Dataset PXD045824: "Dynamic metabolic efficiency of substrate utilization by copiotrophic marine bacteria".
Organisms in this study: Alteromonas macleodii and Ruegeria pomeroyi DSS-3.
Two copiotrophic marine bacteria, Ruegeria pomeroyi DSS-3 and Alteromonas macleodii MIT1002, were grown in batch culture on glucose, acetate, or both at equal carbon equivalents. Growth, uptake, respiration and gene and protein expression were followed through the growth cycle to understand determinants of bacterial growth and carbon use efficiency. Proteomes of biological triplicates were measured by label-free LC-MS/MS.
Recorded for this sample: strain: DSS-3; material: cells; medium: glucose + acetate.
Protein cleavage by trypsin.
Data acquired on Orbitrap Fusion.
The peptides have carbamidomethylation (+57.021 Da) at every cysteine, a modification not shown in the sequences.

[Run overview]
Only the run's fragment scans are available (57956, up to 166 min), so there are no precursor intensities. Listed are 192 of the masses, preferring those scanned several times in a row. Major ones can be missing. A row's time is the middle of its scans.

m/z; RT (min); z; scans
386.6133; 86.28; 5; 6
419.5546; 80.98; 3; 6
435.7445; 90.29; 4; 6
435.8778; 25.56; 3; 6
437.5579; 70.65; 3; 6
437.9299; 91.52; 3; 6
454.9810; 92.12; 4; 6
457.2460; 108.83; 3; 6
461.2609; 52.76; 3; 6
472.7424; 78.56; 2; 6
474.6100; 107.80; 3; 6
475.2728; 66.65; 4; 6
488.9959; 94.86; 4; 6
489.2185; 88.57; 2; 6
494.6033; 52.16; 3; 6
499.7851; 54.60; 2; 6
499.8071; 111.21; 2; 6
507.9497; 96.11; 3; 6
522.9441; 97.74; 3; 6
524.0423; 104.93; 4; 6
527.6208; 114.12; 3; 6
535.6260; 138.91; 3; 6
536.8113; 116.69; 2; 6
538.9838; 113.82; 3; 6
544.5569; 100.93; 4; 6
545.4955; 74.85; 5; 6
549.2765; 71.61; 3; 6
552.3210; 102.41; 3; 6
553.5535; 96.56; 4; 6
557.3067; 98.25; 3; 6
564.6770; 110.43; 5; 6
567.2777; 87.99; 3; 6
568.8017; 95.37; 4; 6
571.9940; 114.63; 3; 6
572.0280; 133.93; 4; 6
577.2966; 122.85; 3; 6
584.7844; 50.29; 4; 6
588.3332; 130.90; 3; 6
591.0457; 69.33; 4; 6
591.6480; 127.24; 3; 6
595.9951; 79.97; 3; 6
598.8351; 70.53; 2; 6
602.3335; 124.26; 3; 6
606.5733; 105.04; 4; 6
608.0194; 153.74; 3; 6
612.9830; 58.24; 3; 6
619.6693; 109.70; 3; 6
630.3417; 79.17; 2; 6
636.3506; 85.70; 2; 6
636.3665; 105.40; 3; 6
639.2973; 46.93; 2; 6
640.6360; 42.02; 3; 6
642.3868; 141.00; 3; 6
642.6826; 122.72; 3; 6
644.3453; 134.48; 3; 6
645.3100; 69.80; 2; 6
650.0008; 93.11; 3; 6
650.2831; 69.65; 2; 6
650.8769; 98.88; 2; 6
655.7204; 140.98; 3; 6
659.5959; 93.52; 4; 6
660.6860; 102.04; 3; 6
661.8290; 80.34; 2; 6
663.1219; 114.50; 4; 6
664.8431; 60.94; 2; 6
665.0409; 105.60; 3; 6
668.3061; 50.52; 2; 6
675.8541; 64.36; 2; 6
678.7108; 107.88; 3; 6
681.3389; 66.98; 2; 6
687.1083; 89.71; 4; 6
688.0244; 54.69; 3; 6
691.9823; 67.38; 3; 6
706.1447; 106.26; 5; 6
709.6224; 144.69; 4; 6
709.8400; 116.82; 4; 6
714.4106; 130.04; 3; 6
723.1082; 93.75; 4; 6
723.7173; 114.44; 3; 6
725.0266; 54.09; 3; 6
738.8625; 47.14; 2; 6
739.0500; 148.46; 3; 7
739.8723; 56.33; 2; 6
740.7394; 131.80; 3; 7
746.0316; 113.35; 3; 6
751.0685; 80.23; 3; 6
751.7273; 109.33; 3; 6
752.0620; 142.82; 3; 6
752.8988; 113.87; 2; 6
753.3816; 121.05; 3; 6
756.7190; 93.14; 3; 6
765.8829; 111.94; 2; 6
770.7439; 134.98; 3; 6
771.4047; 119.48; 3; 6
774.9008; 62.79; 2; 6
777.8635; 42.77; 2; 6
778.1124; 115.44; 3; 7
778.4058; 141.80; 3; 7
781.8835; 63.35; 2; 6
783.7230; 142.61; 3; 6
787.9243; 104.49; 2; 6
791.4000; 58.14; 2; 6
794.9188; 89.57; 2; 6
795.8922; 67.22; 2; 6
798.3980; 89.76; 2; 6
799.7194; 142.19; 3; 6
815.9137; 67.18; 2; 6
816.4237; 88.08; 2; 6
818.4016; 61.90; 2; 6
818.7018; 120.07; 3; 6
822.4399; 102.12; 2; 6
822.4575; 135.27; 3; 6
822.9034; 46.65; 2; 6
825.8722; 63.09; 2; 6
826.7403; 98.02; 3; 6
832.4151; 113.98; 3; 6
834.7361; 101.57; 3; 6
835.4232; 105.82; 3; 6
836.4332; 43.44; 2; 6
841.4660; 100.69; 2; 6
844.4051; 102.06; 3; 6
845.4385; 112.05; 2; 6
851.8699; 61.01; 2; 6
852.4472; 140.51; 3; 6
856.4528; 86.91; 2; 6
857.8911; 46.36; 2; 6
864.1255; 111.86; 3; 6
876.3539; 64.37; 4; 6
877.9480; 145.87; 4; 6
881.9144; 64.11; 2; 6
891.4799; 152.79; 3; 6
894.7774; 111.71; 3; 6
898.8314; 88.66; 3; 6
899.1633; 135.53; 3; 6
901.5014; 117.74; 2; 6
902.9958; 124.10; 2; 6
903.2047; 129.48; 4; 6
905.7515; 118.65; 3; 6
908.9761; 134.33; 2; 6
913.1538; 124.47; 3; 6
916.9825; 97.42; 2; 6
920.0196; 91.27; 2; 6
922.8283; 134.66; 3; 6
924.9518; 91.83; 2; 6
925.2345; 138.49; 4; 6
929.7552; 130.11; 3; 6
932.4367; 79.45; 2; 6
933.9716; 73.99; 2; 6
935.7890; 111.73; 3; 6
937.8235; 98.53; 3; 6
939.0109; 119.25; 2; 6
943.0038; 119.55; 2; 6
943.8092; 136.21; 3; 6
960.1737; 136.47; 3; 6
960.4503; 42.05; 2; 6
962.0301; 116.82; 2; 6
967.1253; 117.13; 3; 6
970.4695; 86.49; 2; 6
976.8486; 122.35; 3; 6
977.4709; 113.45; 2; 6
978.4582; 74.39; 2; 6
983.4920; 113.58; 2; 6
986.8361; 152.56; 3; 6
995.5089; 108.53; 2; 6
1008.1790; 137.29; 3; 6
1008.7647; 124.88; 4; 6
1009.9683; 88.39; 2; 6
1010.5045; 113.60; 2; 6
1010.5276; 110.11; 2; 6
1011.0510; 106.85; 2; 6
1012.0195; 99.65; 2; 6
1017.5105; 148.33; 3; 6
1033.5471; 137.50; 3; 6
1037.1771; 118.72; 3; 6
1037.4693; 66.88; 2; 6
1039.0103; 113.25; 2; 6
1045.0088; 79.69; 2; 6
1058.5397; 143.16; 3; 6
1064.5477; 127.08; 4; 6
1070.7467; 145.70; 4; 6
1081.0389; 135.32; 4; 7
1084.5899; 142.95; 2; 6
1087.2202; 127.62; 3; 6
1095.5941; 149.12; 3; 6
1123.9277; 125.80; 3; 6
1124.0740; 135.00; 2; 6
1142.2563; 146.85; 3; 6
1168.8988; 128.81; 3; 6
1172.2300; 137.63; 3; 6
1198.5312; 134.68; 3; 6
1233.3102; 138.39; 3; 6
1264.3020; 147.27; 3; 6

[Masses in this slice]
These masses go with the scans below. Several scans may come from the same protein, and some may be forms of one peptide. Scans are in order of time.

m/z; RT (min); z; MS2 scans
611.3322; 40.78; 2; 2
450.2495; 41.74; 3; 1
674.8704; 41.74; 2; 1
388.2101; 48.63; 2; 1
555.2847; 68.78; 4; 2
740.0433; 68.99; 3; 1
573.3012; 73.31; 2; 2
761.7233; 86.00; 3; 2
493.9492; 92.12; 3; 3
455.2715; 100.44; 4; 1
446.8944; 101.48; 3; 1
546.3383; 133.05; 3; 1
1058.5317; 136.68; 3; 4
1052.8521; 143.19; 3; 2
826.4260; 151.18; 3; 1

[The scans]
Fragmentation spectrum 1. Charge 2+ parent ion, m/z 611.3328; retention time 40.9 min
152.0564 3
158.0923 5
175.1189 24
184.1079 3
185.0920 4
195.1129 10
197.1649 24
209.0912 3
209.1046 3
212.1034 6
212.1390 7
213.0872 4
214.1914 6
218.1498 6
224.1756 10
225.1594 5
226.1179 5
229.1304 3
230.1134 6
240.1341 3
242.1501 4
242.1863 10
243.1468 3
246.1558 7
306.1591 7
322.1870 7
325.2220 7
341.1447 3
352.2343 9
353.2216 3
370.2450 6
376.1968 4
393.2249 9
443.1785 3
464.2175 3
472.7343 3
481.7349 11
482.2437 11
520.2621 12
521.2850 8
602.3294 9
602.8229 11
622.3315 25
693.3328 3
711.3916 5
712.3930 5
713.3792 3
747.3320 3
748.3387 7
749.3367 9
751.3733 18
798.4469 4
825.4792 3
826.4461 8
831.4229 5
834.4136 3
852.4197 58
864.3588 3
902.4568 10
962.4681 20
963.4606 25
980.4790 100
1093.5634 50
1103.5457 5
Best match: KIQTETQFAR, 99%
Source protein: Homoserine O-acetyltransferase (metAA, Q5LSN6)
Peaks accounted for: 175.1189 -> y1 +R, 246.1558 -> y2 +A, 393.2249 -> y3 +F, 521.2850 -> y4 +Q, 622.3315 -> y5 +T, 751.3733 -> y6 +E, 852.4197 -> y7 +T, 980.4790 -> y8 +Q, 1093.5634 -> y9 +I, 242.1863 -> b2 +KI, 370.2450 -> b3 +Q, 158.0923 -> y1-NH3, 229.1304 -> y2-NH3, 834.4136 -> y7-H2O, 962.4681 -> y8-H2O, 963.4606 -> y8-NH3, 481.7349 -> y8-H2O^2+, 224.1756 -> b2-H2O, 225.1594 -> b2-NH3, 352.2343 -> b3-H2O, 353.2216 -> b3-NH3, 214.1914 -> a2, 602.3294 -> prec-H2O^2+, 602.8229 -> prec-NH3^2+, 212.1034 -> internal QT-H2O, 230.1134 -> internal QT, 242.1501 -> internal IQ

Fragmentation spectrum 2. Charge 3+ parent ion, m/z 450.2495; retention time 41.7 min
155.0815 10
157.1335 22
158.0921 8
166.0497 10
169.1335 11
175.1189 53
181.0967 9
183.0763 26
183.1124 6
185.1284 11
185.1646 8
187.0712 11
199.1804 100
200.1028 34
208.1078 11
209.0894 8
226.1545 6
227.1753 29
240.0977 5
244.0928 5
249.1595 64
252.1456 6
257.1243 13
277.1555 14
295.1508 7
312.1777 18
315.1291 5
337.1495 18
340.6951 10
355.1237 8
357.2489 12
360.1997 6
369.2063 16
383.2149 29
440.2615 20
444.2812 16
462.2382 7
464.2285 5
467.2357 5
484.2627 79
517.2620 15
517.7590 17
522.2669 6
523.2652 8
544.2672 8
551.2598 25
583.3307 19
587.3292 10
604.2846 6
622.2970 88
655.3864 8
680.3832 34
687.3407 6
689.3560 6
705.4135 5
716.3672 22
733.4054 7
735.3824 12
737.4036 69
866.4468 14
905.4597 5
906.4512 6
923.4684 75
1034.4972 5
Best match: IIAQGEGPVTAHR, 99%
Source protein: NLP/P60 family protein (SPO3718, Q5LM46)
Peaks accounted for: 175.1189 -> y1 +R, 312.1777 -> y2 +H, 383.2149 -> y3 +A, 484.2627 -> y4 +T, 583.3307 -> y5 +V, 680.3832 -> y6 +P, 340.6951 -> y6^2+, 737.4036 -> y7 +G, 369.2063 -> y7^2+, 866.4468 -> y8 +E, 923.4684 -> y9 +G, 462.2382 -> y9^2+, 227.1753 -> b2 +II, 158.0921 -> y1-NH3, 295.1508 -> y2-NH3, 467.2357 -> y4-NH3, 360.1997 -> y7-H2O^2+, 905.4597 -> y9-H2O, 1034.4972 -> y10-NH3, 517.2620 -> y10-H2O^2+, 517.7590 -> y10-NH3^2+, 199.1804 -> a2, 155.0815 -> internal GP, 157.1335 -> internal IA-CO, 185.1284 -> internal IA, 187.0712 -> internal GE, 200.1028 -> internal AQ, 244.0928 -> internal GEG, 257.1243 -> internal AQG, 315.1291 -> internal QGE
Likely co-fragmented peptide: YLASGTMR/2 at m/z 449.73, with 277.1555 -> b2, 464.2285 -> y4, 551.2598 -> y5, 622.2970 -> y6, 735.3824 -> y7

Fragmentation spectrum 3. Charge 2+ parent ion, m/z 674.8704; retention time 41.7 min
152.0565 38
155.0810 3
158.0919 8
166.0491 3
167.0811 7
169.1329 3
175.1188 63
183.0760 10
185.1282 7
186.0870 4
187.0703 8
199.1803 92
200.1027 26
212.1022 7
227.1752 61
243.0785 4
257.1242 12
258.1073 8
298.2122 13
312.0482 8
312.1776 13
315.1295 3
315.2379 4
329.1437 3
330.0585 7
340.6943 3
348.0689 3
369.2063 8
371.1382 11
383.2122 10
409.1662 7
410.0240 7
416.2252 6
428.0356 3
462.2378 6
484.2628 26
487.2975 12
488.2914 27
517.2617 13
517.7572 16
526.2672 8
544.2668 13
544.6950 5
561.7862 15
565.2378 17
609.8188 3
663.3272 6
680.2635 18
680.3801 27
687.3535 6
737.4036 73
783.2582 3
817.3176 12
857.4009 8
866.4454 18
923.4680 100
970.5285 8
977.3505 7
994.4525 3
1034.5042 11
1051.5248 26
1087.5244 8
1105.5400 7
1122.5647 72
Same neutral mass as scan 2, at another charge and at about the same time. Recurring here: that scan's y4, y6, y6^2+, y7, y7^2+, y8, y9 and y9^2+.
Best match: IIAQGEGPVTAHR, 99%
Source protein: NLP/P60 family protein (SPO3718, Q5LM46)
Peaks accounted for: 175.1188 -> y1 +R, 312.1776 -> y2 +H, 383.2122 -> y3 +A, 484.2628 -> y4 +T, 680.3801 -> y6 +PV, 340.6943 -> y6^2+, 737.4036 -> y7 +G, 369.2063 -> y7^2+, 866.4454 -> y8 +E, 923.4680 -> y9 +G, 462.2378 -> y9^2+, 1051.5248 -> y10 +Q, 526.2672 -> y10^2+, 1122.5647 -> y11 +A, 561.7862 -> y11^2+, 227.1752 -> b2 +II, 298.2122 -> b3 +A, 158.0919 -> y1-NH3, 1034.5042 -> y10-NH3, 517.2617 -> y10-H2O^2+, 517.7572 -> y10-NH3^2+, 1105.5400 -> y11-NH3, 609.8188 -> y12-NH3^2+, 199.1803 -> a2, 155.0810 -> internal GP, 185.1282 -> internal IA, 186.0870 -> internal QG, 187.0703 -> internal GE, 200.1027 -> internal AQ, 257.1242 -> internal AQG, 315.1295 -> internal QGE

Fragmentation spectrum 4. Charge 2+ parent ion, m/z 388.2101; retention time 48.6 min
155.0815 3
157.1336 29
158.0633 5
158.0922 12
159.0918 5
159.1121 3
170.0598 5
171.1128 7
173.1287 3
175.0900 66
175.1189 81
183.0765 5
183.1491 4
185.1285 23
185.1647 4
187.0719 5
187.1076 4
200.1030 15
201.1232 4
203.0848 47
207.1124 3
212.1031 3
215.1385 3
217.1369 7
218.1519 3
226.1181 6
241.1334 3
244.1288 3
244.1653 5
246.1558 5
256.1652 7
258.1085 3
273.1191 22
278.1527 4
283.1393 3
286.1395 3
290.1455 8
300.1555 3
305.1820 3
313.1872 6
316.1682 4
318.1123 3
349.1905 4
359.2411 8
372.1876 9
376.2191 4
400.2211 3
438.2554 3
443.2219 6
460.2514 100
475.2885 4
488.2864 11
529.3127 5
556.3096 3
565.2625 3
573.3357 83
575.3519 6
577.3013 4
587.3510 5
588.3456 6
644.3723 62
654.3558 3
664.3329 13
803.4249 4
Best match: MAIAVDR, 99%
Source protein: 2-oxoglutarate-dependent ethylene/succinate-forming enzyme (SPO2669, Q5LQ27)
Peaks accounted for: 175.1189 -> y1 +R, 290.1455 -> y2 +D, 460.2514 -> y4 +AV, 573.3357 -> y5 +I, 644.3723 -> y6 +A, 203.0848 -> b2 +MA, 316.1682 -> b3 +I, 158.0922 -> y1-NH3, 273.1191 -> y2-NH3, 372.1876 -> y3-NH3, 443.2219 -> y4-NH3, 556.3096 -> y5-NH3, 175.0900 -> a2, 157.1336 -> internal AI-CO, 171.1128 -> internal AV, 185.1285 -> internal AI, 256.1652 -> internal AIA, 286.1395 -> internal AVD

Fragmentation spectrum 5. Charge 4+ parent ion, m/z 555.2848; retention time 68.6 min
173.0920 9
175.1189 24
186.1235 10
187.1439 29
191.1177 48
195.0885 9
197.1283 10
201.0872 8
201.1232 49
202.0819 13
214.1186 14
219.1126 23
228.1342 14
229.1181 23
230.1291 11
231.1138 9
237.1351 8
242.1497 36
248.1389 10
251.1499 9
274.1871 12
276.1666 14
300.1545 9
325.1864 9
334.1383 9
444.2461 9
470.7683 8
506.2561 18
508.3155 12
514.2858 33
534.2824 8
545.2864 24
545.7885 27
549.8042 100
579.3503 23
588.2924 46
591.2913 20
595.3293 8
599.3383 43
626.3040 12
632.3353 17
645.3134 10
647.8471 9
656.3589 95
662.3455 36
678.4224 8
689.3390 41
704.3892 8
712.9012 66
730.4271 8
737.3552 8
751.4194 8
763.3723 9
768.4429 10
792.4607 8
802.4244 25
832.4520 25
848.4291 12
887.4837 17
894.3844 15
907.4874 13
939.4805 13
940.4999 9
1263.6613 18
Best match: FAETAQGHIPVQHLTPMGQR, 90%
Source protein: NLP/P60 family protein (SPO3718, Q5LM46)
Peaks accounted for: 175.1189 -> y1 +R, 588.2924 -> y5, 689.3390 -> y6 +T, 802.4244 -> y7 +L, 939.4805 -> y8 +H, 1263.6613 -> y11 +PVQ, 632.3353 -> y11^2+, 219.1126 -> b2 +FA, 191.1177 -> a2, 325.1864 -> internal PVQ

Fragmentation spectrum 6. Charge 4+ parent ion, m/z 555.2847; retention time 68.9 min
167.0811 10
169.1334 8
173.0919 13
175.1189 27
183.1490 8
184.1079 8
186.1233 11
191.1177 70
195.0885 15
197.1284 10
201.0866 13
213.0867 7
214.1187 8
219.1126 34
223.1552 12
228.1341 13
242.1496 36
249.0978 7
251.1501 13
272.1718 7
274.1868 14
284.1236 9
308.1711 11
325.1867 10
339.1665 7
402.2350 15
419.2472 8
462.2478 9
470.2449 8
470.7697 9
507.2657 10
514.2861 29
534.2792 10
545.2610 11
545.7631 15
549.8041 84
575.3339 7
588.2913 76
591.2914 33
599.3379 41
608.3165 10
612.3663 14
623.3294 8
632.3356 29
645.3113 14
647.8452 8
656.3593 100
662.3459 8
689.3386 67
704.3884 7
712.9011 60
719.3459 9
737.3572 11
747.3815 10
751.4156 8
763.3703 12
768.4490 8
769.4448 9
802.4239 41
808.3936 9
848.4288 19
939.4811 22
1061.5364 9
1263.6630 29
The same precursor as scan 5 and at about the same time. Recurring here: scan 5's b2, y1, y5, y6, y7, y8, y11 and y11^2+.
Best match: FAETAQGHIPVQHLTPMGQR, 90%
Source protein: NLP/P60 family protein (SPO3718, Q5LM46)
Peaks accounted for: 175.1189 -> y1 +R, 588.2913 -> y5, 689.3386 -> y6 +T, 802.4239 -> y7 +L, 939.4811 -> y8 +H, 470.2449 -> y8^2+, 534.2792 -> y9^2+ +Q, 1263.6630 -> y11 +PV, 632.3356 -> y11^2+, 219.1126 -> b2 +FA, 623.3294 -> y11-H2O^2+, 191.1177 -> a2, 308.1711 -> internal GHI, 325.1867 -> internal PVQ, 462.2478 -> internal PVQH, 575.3339 -> internal PVQHL

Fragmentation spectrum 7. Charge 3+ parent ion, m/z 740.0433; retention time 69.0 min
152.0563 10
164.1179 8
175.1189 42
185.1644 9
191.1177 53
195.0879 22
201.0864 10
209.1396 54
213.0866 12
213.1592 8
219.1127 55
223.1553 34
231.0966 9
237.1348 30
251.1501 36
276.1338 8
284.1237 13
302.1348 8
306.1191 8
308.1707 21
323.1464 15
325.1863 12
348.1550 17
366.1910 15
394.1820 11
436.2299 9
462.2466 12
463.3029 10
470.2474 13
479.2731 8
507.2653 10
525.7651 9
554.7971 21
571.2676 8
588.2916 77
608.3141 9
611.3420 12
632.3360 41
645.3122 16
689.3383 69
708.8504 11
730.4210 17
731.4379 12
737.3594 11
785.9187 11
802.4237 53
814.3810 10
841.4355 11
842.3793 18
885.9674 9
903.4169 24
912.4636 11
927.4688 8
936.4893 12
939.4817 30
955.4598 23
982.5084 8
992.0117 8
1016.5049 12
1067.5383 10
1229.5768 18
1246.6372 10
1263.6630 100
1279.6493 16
Same neutral mass as scan 6, at another charge and at about the same time. The peaks in common include scan 6's y1, y5, y6, y7, y8, y8^2+, y11 and y11^2+.
Best match: FAETAQGHIPVQHLTPMGQR, 99%
Source protein: NLP/P60 family protein (SPO3718, Q5LM46)
Peaks accounted for: 175.1189 -> y1 +R, 588.2916 -> y5, 689.3383 -> y6 +T, 802.4237 -> y7 +L, 939.4817 -> y8 +H, 470.2474 -> y8^2+, 1067.5383 -> y9 +Q, 1263.6630 -> y11 +PV, 632.3360 -> y11^2+, 785.9187 -> y14^2+ +GHI, 219.1127 -> b2 +FA, 348.1550 -> b3 +E, 842.3793 -> b8, 955.4598 -> b9 +I, 1279.6493 -> b12 +PVQ, 708.8504 -> b13^2+ +H, 571.2676 -> y5-NH3, 525.7651 -> y9-NH3^2+, 1246.6372 -> y11-NH3, 841.4355 -> y15-NH3^2+, 927.4688 -> y17-NH3^2+, 191.1177 -> a2, 814.3810 -> a8, 195.0879 -> internal GH, 201.0864 -> internal AE, 213.0866 -> internal ET-H2O, 223.1553 -> internal HI-CO, 231.0966 -> internal ET, 251.1501 -> internal HI, 284.1237 -> internal AET-H2O, 302.1348 -> internal AET, 308.1707 -> internal GHI, 323.1464 -> internal QGH, 325.1863 -> internal PVQ, 394.1820 -> internal AQGH, 436.2299 -> internal QGHI, 462.2466 -> internal PVQH

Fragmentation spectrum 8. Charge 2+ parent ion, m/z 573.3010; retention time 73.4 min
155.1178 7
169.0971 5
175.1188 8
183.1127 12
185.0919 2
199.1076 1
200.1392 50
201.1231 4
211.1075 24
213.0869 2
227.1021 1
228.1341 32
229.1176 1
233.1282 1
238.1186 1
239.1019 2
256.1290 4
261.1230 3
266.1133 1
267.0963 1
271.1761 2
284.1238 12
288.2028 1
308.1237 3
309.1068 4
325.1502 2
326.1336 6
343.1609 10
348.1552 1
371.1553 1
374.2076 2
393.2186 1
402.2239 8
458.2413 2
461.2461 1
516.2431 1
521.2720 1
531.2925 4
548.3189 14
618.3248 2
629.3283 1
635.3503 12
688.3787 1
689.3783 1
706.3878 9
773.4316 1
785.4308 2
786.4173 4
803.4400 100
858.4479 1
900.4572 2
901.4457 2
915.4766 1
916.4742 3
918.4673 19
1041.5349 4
Best match: NLDPASPYLR, 99%
Source protein: Homoserine O-acetyltransferase (metAA, Q5LSN6)
Peaks accounted for: 175.1188 -> y1 +R, 288.2028 -> y2 +L, 548.3189 -> y4 +PY, 635.3503 -> y5 +S, 706.3878 -> y6 +A, 803.4400 -> y7 +P, 402.2239 -> y7^2+, 918.4673 -> y8 +D, 228.1341 -> b2 +NL, 343.1609 -> b3 +D, 271.1761 -> y2-NH3, 531.2925 -> y4-NH3, 618.3248 -> y5-NH3, 688.3787 -> y6-H2O, 785.4308 -> y7-H2O, 786.4173 -> y7-NH3, 393.2186 -> y7-H2O^2+, 900.4572 -> y8-H2O, 901.4457 -> y8-NH3, 211.1075 -> b2-NH3, 325.1502 -> b3-H2O, 326.1336 -> b3-NH3, 200.1392 -> a2, 169.0971 -> internal PA, 185.0919 -> internal SP, 201.1231 -> internal LD-CO, 213.0869 -> internal DP, 229.1176 -> internal LD, 233.1282 -> internal PY-CO, 238.1186 -> internal PAS-H2O, 256.1290 -> internal PAS, 261.1230 -> internal PY, 284.1238 -> internal DPA, 348.1552 -> internal SPY, 371.1553 -> internal DPAS, 374.2076 -> internal PYL, 516.2431 -> internal PASPY, 629.3283 -> internal PASPYL

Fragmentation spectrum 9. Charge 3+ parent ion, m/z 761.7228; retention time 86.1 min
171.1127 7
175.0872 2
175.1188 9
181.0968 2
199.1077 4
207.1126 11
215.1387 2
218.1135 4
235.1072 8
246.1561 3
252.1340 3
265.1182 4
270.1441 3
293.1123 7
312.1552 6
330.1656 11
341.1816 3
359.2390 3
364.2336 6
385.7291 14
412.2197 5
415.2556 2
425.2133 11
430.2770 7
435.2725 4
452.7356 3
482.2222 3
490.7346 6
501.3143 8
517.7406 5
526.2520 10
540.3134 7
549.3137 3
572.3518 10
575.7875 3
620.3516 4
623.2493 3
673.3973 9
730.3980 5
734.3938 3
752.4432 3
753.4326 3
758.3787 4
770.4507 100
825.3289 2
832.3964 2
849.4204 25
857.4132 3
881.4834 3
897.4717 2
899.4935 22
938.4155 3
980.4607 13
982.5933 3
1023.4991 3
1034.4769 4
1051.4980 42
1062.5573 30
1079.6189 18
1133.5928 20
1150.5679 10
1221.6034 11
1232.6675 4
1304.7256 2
Best match: ILHANANDMAVAYEPTAAAIAR, 99%
Source protein: NLP/P60 family protein (SPO3718, Q5LM46)
Peaks accounted for: 175.1188 -> y1 +R, 246.1561 -> y2 +A, 359.2390 -> y3 +I, 430.2770 -> y4 +A, 501.3143 -> y5 +A, 572.3518 -> y6 +A, 673.3973 -> y7 +T, 770.4507 -> y8 +P, 385.7291 -> y8^2+, 899.4935 -> y9 +E, 1062.5573 -> y10 +Y, 1133.5928 -> y11 +A, 1232.6675 -> y12 +V, 364.2336 -> b3 +ILH, 435.2725 -> b4 +A, 549.3137 -> b5 +N, 620.3516 -> b6 +A, 734.3938 -> b7 +N, 849.4204 -> b8 +D, 425.2133 -> b8^2+, 980.4607 -> b9 +M, 490.7346 -> b9^2+, 1051.4980 -> b10 +A, 526.2520 -> b10^2+, 1150.5679 -> b11 +V, 575.7875 -> b11^2+, 1221.6034 -> b12 +A, 752.4432 -> y8-H2O, 881.4834 -> y9-H2O, 482.2222 -> b9-NH3^2+, 1034.4769 -> b10-NH3, 517.7406 -> b10-NH3^2+, 1023.4991 -> a10, 171.1127 -> internal AV, 181.0968 -> internal PT-H2O, 199.1077 -> internal PT, 207.1126 -> internal AY-CO, 235.1072 -> internal AY, 252.1340 -> internal PTA-H2O, 265.1182 -> internal YE-CO, 270.1441 -> internal PTA, 293.1123 -> internal YE, 341.1816 -> internal PTAA, 412.2197 -> internal PTAAA

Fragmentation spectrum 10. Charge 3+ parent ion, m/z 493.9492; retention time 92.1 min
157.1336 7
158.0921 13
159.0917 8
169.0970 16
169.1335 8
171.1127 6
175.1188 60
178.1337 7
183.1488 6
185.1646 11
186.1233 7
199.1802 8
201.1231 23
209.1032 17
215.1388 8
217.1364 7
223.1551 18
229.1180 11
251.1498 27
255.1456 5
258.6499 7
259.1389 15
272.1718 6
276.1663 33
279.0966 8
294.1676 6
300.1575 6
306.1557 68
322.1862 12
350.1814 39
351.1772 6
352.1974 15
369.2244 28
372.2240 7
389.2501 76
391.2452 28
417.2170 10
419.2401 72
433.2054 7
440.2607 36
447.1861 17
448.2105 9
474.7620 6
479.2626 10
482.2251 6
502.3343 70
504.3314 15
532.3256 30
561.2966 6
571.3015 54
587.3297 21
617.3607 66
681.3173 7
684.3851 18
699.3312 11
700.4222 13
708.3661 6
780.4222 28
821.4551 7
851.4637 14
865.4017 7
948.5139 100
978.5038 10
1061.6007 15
Best match: IPAHLPAYDILTR, 99%
Source protein: Homoserine O-acetyltransferase (metAA, Q5LSN6)
Peaks accounted for: 175.1188 -> y1 +R, 276.1663 -> y2 +T, 389.2501 -> y3 +L, 502.3343 -> y4 +I, 617.3607 -> y5 +D, 780.4222 -> y6 +Y, 851.4637 -> y7 +A, 948.5139 -> y8 +P, 474.7620 -> y8^2+, 1061.6007 -> y9 +L, 419.2401 -> b4, 532.3256 -> b5 +L, 978.5038 -> b9, 158.0921 -> y1-NH3, 259.1389 -> y2-NH3, 372.2240 -> y3-NH3, 186.1233 -> y3-H2O^2+, 183.1488 -> a2, 391.2452 -> a4, 504.3314 -> a5, 169.0970 -> internal PA, 201.1231 -> internal DI-CO, 209.1032 -> internal AH, 215.1388 -> internal LT, 223.1551 -> internal HL-CO, 229.1180 -> internal DI, 251.1498 -> internal HL, 279.0966 -> internal YD, 306.1557 -> internal PAH, 322.1862 -> internal AHL, 447.1861 -> internal PAYD, 587.3297 -> internal PAHLPA
Likely co-fragmented peptide: QALDAAEVIMAPPR/3 at m/z 494.60, with 272.1718 -> y2, 369.2244 -> y3, 440.2607 -> y4, 571.3015 -> y5, 684.3851 -> y6, 699.3312 -> b7

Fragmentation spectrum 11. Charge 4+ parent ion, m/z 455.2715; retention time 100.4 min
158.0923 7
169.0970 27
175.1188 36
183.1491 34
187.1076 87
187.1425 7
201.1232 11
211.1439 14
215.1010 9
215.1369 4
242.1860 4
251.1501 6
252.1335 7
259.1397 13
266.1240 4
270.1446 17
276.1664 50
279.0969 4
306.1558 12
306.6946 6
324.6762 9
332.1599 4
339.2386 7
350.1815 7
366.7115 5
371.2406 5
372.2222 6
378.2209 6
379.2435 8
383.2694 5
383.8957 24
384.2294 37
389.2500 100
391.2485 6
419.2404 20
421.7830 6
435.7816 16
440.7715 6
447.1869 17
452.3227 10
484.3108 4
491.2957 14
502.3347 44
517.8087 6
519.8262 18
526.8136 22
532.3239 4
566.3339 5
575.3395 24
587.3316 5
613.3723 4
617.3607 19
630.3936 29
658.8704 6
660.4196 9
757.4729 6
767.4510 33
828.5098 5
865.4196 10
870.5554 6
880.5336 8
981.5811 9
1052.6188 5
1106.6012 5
Against scan 10, the neutral mass is about 338.23 Da heavier. Shared peaks include scan 10's y1, y2, y3, y4 and y5. Shifted by that mass: that scan's b4 to 757.4729 (b7 here), b5 to 870.5554 (b8 here).
Best match: PIKIPAHLPAYDILTR, 99%
Source protein: Homoserine O-acetyltransferase (metAA, Q5LSN6)
Peaks accounted for: 175.1188 -> y1 +R, 276.1664 -> y2 +T, 389.2500 -> y3 +L, 502.3347 -> y4 +I, 617.3607 -> y5 +D, 211.1439 -> b2 +PI, 339.2386 -> b3 +K, 452.3227 -> b4 +I, 757.4729 -> b7 +PAH, 379.2435 -> b7^2+, 870.5554 -> b8 +L, 435.7816 -> b8^2+, 484.3108 -> b9^2+ +P, 519.8262 -> b10^2+ +A, 658.8704 -> b12^2+ +YD, 158.0923 -> y1-NH3, 259.1397 -> y2-NH3, 371.2406 -> y3-H2O, 372.2222 -> y3-NH3, 183.1491 -> a2, 169.0970 -> internal PA, 187.1425 -> internal LT-CO, 215.1369 -> internal LT, 242.1860 -> internal IK, 251.1501 -> internal HL, 279.0969 -> internal YD, 306.1558 -> internal PAH, 332.1599 -> internal PAY, 419.2404 -> internal IPAH, 447.1869 -> internal PAYD, 587.3316 -> internal PAHLPA

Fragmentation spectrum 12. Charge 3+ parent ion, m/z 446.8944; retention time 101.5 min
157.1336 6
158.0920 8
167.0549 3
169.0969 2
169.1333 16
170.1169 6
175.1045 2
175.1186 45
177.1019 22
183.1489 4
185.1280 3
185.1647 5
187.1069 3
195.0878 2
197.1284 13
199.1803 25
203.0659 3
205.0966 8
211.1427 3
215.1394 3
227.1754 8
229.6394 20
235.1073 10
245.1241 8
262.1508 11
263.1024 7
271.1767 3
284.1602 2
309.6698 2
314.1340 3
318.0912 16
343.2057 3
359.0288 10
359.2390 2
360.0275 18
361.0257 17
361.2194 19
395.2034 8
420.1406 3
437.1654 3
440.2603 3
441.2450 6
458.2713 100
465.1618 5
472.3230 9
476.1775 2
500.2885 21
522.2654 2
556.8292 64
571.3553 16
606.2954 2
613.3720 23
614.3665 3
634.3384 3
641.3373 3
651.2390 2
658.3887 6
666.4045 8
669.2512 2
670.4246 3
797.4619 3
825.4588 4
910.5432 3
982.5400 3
Best match: GFSDDFVIPVSR, 99%
Source protein: Homoserine O-acetyltransferase (metAA, Q5LSN6)
Peaks accounted for: 175.1186 -> y1 +R, 262.1508 -> y2 +S, 361.2194 -> y3 +V, 458.2713 -> y4 +P, 229.6394 -> y4^2+, 571.3553 -> y5 +I, 670.4246 -> y6 +V, 205.0966 -> b2 +GF, 669.2512 -> b6, 158.0920 -> y1-NH3, 245.1241 -> y2-NH3, 343.2057 -> y3-H2O, 440.2603 -> y4-H2O, 441.2450 -> y4-NH3, 651.2390 -> b6-H2O, 177.1019 -> a2, 169.0969 -> internal VS-H2O, 169.1333 -> internal PV-CO, 183.1489 -> internal IP-CO, 187.1069 -> internal VS, 197.1284 -> internal PV, 203.0659 -> internal SD, 211.1427 -> internal IP, 235.1073 -> internal FS, 263.1024 -> internal DF, 284.1602 -> internal PVS, 318.0912 -> internal SDD, 465.1618 -> internal FSDD

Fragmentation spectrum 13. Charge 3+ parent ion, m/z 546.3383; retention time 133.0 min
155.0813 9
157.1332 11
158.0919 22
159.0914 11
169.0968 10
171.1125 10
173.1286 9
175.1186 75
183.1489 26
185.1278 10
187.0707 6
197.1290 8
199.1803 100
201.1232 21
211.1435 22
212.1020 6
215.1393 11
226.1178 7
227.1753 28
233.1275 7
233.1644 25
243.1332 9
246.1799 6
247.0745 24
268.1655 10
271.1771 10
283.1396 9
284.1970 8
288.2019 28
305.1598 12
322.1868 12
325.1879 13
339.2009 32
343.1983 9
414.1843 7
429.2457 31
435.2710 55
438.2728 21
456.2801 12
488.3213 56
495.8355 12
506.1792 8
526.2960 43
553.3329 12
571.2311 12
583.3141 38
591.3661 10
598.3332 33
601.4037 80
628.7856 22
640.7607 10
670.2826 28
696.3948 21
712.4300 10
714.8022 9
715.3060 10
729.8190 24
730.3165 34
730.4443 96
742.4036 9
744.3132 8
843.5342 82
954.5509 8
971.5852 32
Best match: LIGATPLQIELSLIR, 99%
Source protein: Homoserine O-acetyltransferase (metAA, Q5LSN6)
Peaks accounted for: 175.1186 -> y1 +R, 288.2019 -> y2 +I, 488.3213 -> y4 +SL, 601.4037 -> y5 +L, 730.4443 -> y6 +E, 843.5342 -> y7 +I, 971.5852 -> y8 +Q, 591.3661 -> y10^2+ +PL, 227.1753 -> b2 +LI, 284.1970 -> b3 +G, 456.2801 -> b5 +AT, 553.3329 -> b6 +P, 158.0919 -> y1-NH3, 271.1771 -> y2-NH3, 712.4300 -> y6-H2O, 954.5509 -> y8-NH3, 438.2728 -> b5-H2O, 199.1803 -> a2, 171.1125 -> internal IG, 173.1286 -> internal LS-CO, 183.1489 -> internal PL-CO, 201.1232 -> internal LS, 211.1435 -> internal PL, 215.1393 -> internal IE-CO, 243.1332 -> internal IE, 339.2009 -> internal PLQ, 343.1983 -> internal IGAT

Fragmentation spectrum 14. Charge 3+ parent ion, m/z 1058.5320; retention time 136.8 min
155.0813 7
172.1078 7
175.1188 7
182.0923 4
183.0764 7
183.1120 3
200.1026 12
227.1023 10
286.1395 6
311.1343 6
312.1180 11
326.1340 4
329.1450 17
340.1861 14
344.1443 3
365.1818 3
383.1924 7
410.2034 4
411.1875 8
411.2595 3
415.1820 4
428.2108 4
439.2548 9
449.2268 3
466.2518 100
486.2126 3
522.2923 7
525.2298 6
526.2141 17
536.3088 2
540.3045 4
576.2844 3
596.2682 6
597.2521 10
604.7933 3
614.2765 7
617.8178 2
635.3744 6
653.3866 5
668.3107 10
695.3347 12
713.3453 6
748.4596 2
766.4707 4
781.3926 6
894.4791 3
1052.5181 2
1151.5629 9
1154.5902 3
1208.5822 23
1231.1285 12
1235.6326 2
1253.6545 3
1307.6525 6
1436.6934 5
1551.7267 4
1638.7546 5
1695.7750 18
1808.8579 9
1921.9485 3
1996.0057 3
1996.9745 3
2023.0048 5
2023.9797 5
Best match: QAEVDAVPELVTLLGSDEVGPCLISDPGHR, 99%
Source protein: Homoserine O-acetyltransferase (metAA, Q5LSN6)
Peaks accounted for: 175.1188 -> y1 +R, 466.2518 -> y4 +PGH, 668.3107 -> y6 +SD, 781.3926 -> y7 +I, 894.4791 -> y8 +L, 1151.5629 -> y10 +PC, 576.2844 -> y10^2+, 1208.5822 -> y11 +G, 604.7933 -> y11^2+, 1307.6525 -> y12 +V, 1436.6934 -> y13 +E, 1551.7267 -> y14 +D, 1638.7546 -> y15 +S, 1695.7750 -> y16 +G, 1808.8579 -> y17 +L, 1921.9485 -> y18 +L, 1231.1285 -> y23^2+, 200.1026 -> b2 +QA, 329.1450 -> b3 +E, 428.2108 -> b4 +V, 614.2765 -> b6 +DA, 713.3453 -> b7 +V, 1052.5181 -> b10 +PEL, 2023.0048 -> b20, 449.2268 -> y4-NH3, 182.0923 -> b2-H2O, 183.0764 -> b2-NH3, 311.1343 -> b3-H2O, 312.1180 -> b3-NH3, 410.2034 -> b4-H2O, 411.1875 -> b4-NH3, 525.2298 -> b5-H2O, 526.2141 -> b5-NH3, 596.2682 -> b6-H2O, 597.2521 -> b6-NH3, 695.3347 -> b7-H2O, 172.1078 -> a2, 155.0813 -> internal GP, 227.1023 -> internal PE, 286.1395 -> internal VDA, 326.1340 -> internal EVD-H2O, 340.1861 -> internal PEL, 344.1443 -> internal EVD, 383.1924 -> internal DAVP, 415.1820 -> internal AEVD, 439.2548 -> internal VPEL, 540.3045 -> internal PELVT, 653.3866 -> internal PELVTL

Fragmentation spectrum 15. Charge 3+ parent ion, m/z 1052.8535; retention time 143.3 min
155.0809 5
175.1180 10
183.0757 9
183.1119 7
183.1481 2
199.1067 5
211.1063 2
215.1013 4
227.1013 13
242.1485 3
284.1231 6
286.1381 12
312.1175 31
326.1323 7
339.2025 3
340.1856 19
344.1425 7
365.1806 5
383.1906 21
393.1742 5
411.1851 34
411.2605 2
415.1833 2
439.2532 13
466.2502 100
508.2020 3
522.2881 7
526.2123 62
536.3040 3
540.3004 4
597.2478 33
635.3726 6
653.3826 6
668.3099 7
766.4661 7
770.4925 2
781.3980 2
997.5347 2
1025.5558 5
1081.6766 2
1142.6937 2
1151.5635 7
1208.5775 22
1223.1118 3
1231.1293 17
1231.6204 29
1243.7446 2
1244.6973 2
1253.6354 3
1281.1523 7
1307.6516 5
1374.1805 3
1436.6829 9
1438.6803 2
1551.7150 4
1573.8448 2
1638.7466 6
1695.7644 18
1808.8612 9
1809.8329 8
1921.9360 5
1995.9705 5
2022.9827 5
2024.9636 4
Relative to scan 14, this peptide measures about 17.04 Da lighter. The peaks in common include that scan's y12, y13, y14, y15, y16, y17, y18 and y23^2+. Moved by the same mass: scan 14's b3 to 312.1175, b4 to 411.1851, b6 to 597.2478.
Best match: [-17.0265]-QAEVDAVPELVTLLGSDEVGPCLISDPGHR, 99%
Source protein: Homoserine O-acetyltransferase (metAA, Q5LSN6)
Peaks accounted for: 175.1180 -> y1 +R, 466.2502 -> y4 +PGH, 668.3099 -> y6 +SD, 781.3980 -> y7 +I, 1151.5635 -> y10 +PCL, 1208.5775 -> y11 +G, 1307.6516 -> y12 +V, 1436.6829 -> y13 +E, 1551.7150 -> y14 +D, 1638.7466 -> y15 +S, 1695.7644 -> y16 +G, 1808.8612 -> y17 +L, 1921.9360 -> y18 +L, 2022.9827 -> y19 +T, 1231.1293 -> y23^2+, 183.0757 -> b2 +[-17.0265]-QA, 312.1175 -> b3 +E, 411.1851 -> b4 +V, 526.2123 -> b5 +D, 597.2478 -> b6 +A, 393.1742 -> b4-H2O, 508.2020 -> b5-H2O, 155.0809 -> a2, 284.1231 -> a3, 383.1906 -> a4, 199.1067 -> internal PE-CO, 215.1013 -> internal VD, 227.1013 -> internal PE, 286.1381 -> internal VDA, 326.1323 -> internal EVD-H2O, 340.1856 -> internal PEL, 344.1425 -> internal EVD, 415.1833 -> internal AEVD, 439.2532 -> internal VPEL, 540.3004 -> internal PELVT, 653.3826 -> internal PELVTL, 1231.6204 -> y23^2+ isotope

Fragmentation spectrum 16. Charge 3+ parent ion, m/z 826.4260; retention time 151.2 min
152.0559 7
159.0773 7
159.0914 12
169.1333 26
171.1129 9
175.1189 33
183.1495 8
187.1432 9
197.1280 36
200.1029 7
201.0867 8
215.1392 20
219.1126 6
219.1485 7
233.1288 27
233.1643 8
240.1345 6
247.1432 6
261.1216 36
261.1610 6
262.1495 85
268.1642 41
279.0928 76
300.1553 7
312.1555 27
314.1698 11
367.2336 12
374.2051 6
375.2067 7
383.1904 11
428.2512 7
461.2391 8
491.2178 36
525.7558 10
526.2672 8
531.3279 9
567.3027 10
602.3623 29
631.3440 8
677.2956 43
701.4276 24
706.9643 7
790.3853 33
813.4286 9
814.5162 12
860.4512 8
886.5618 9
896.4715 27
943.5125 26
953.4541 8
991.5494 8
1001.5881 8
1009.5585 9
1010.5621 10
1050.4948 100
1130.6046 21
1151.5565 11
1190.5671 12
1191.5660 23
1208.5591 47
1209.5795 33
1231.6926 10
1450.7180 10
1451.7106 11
Best match: LTDPVAVAELFLGTPYLWGGDSR, 99%
Source protein: NLP/P60 family protein (SPO3718, Q5LM46)
Peaks accounted for: 175.1189 -> y1 +R, 262.1495 -> y2 +S, 491.2178 -> y5 +GGD, 677.2956 -> y6 +W, 790.3853 -> y7 +L, 953.4541 -> y8 +Y, 1050.4948 -> y9 +P, 525.7558 -> y9^2+, 1151.5565 -> y10 +T, 1208.5591 -> y11 +G, 215.1392 -> b2 +LT, 896.4715 -> b9, 1009.5585 -> b10 +L, 1190.5671 -> y11-H2O, 1191.5660 -> y11-NH3, 1450.7180 -> y13-H2O, 1451.7106 -> y13-NH3, 197.1280 -> b2-H2O, 312.1555 -> b3-H2O, 991.5494 -> b10-H2O, 187.1432 -> a2, 159.0773 -> internal GT, 171.1129 -> internal VA, 201.0867 -> internal AE, 233.1288 -> internal PY-CO, 233.1643 -> internal LF-CO, 261.1216 -> internal PY, 261.1610 -> internal LF, 268.1642 -> internal PVA, 300.1553 -> internal VAE, 314.1698 -> internal AEL, 367.2336 -> internal PVAV, 374.2051 -> internal PYL, 383.1904 -> internal DPVA, 461.2391 -> internal AELF, 159.0914 -> W immonium, 1010.5621 -> b10 isotope
Likely co-fragmented peptide: FVEAGKLDGAAAITEDALVASGLVR/3 at m/z 825.11, with 247.1432 -> b2, 531.3279 -> y5, 602.3623 -> y6, 701.4276 -> y7, 814.5162 -> y8, 860.4512 -> b8

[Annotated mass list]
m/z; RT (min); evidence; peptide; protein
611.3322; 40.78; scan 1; KIQTETQFAR; metAA
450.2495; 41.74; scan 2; IIAQGEGPVTAHR; NLP/P60 family protein (Q5LM46)
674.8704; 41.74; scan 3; IIAQGEGPVTAHR; NLP/P60 family protein (Q5LM46)
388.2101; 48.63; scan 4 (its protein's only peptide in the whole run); MAIAVDR; 2-oxoglutarate-dependent ethylene/succinate-forming enzyme (Q5LQ27) (rests on one peptide)
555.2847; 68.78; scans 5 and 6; FAETAQGHIPVQHLTPMGQR; NLP/P60 family protein (Q5LM46)
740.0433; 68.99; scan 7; FAETAQGHIPVQHLTPMGQR; NLP/P60 family protein (Q5LM46)
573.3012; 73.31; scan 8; NLDPASPYLR; metAA
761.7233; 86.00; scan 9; ILHANANDMAVAYEPTAAAIAR; NLP/P60 family protein (Q5LM46)
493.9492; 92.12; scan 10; IPAHLPAYDILTR; metAA
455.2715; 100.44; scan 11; PIKIPAHLPAYDILTR; metAA
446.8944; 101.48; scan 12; GFSDDFVIPVSR; metAA
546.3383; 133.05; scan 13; LIGATPLQIELSLIR; metAA
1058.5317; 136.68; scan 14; QAEVDAVPELVTLLGSDEVGPCLISDPGHR; metAA
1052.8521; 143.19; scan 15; [-17.0265]-QAEVDAVPELVTLLGSDEVGPCLISDPGHR; metAA
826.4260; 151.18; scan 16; LTDPVAVAELFLGTPYLWGGDSR; NLP/P60 family protein (Q5LM46)

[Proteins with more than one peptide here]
- Scans 1, 8, 10, 11, 12, 13, 14 and 15: 7 peptides of Homoserine O-acetyltransferase (metAA, Q5LSN6). These scans cover residues 2-17, 47-71, 172-193 and 199-228 of its 312 residues.
- Scans 2, 3, 5, 6, 7, 9 and 16: 4 peptides of NLP/P60 family protein (SPO3718, Q5LM46). These scans cover residues 105-147 and 209-243 of its 249 residues.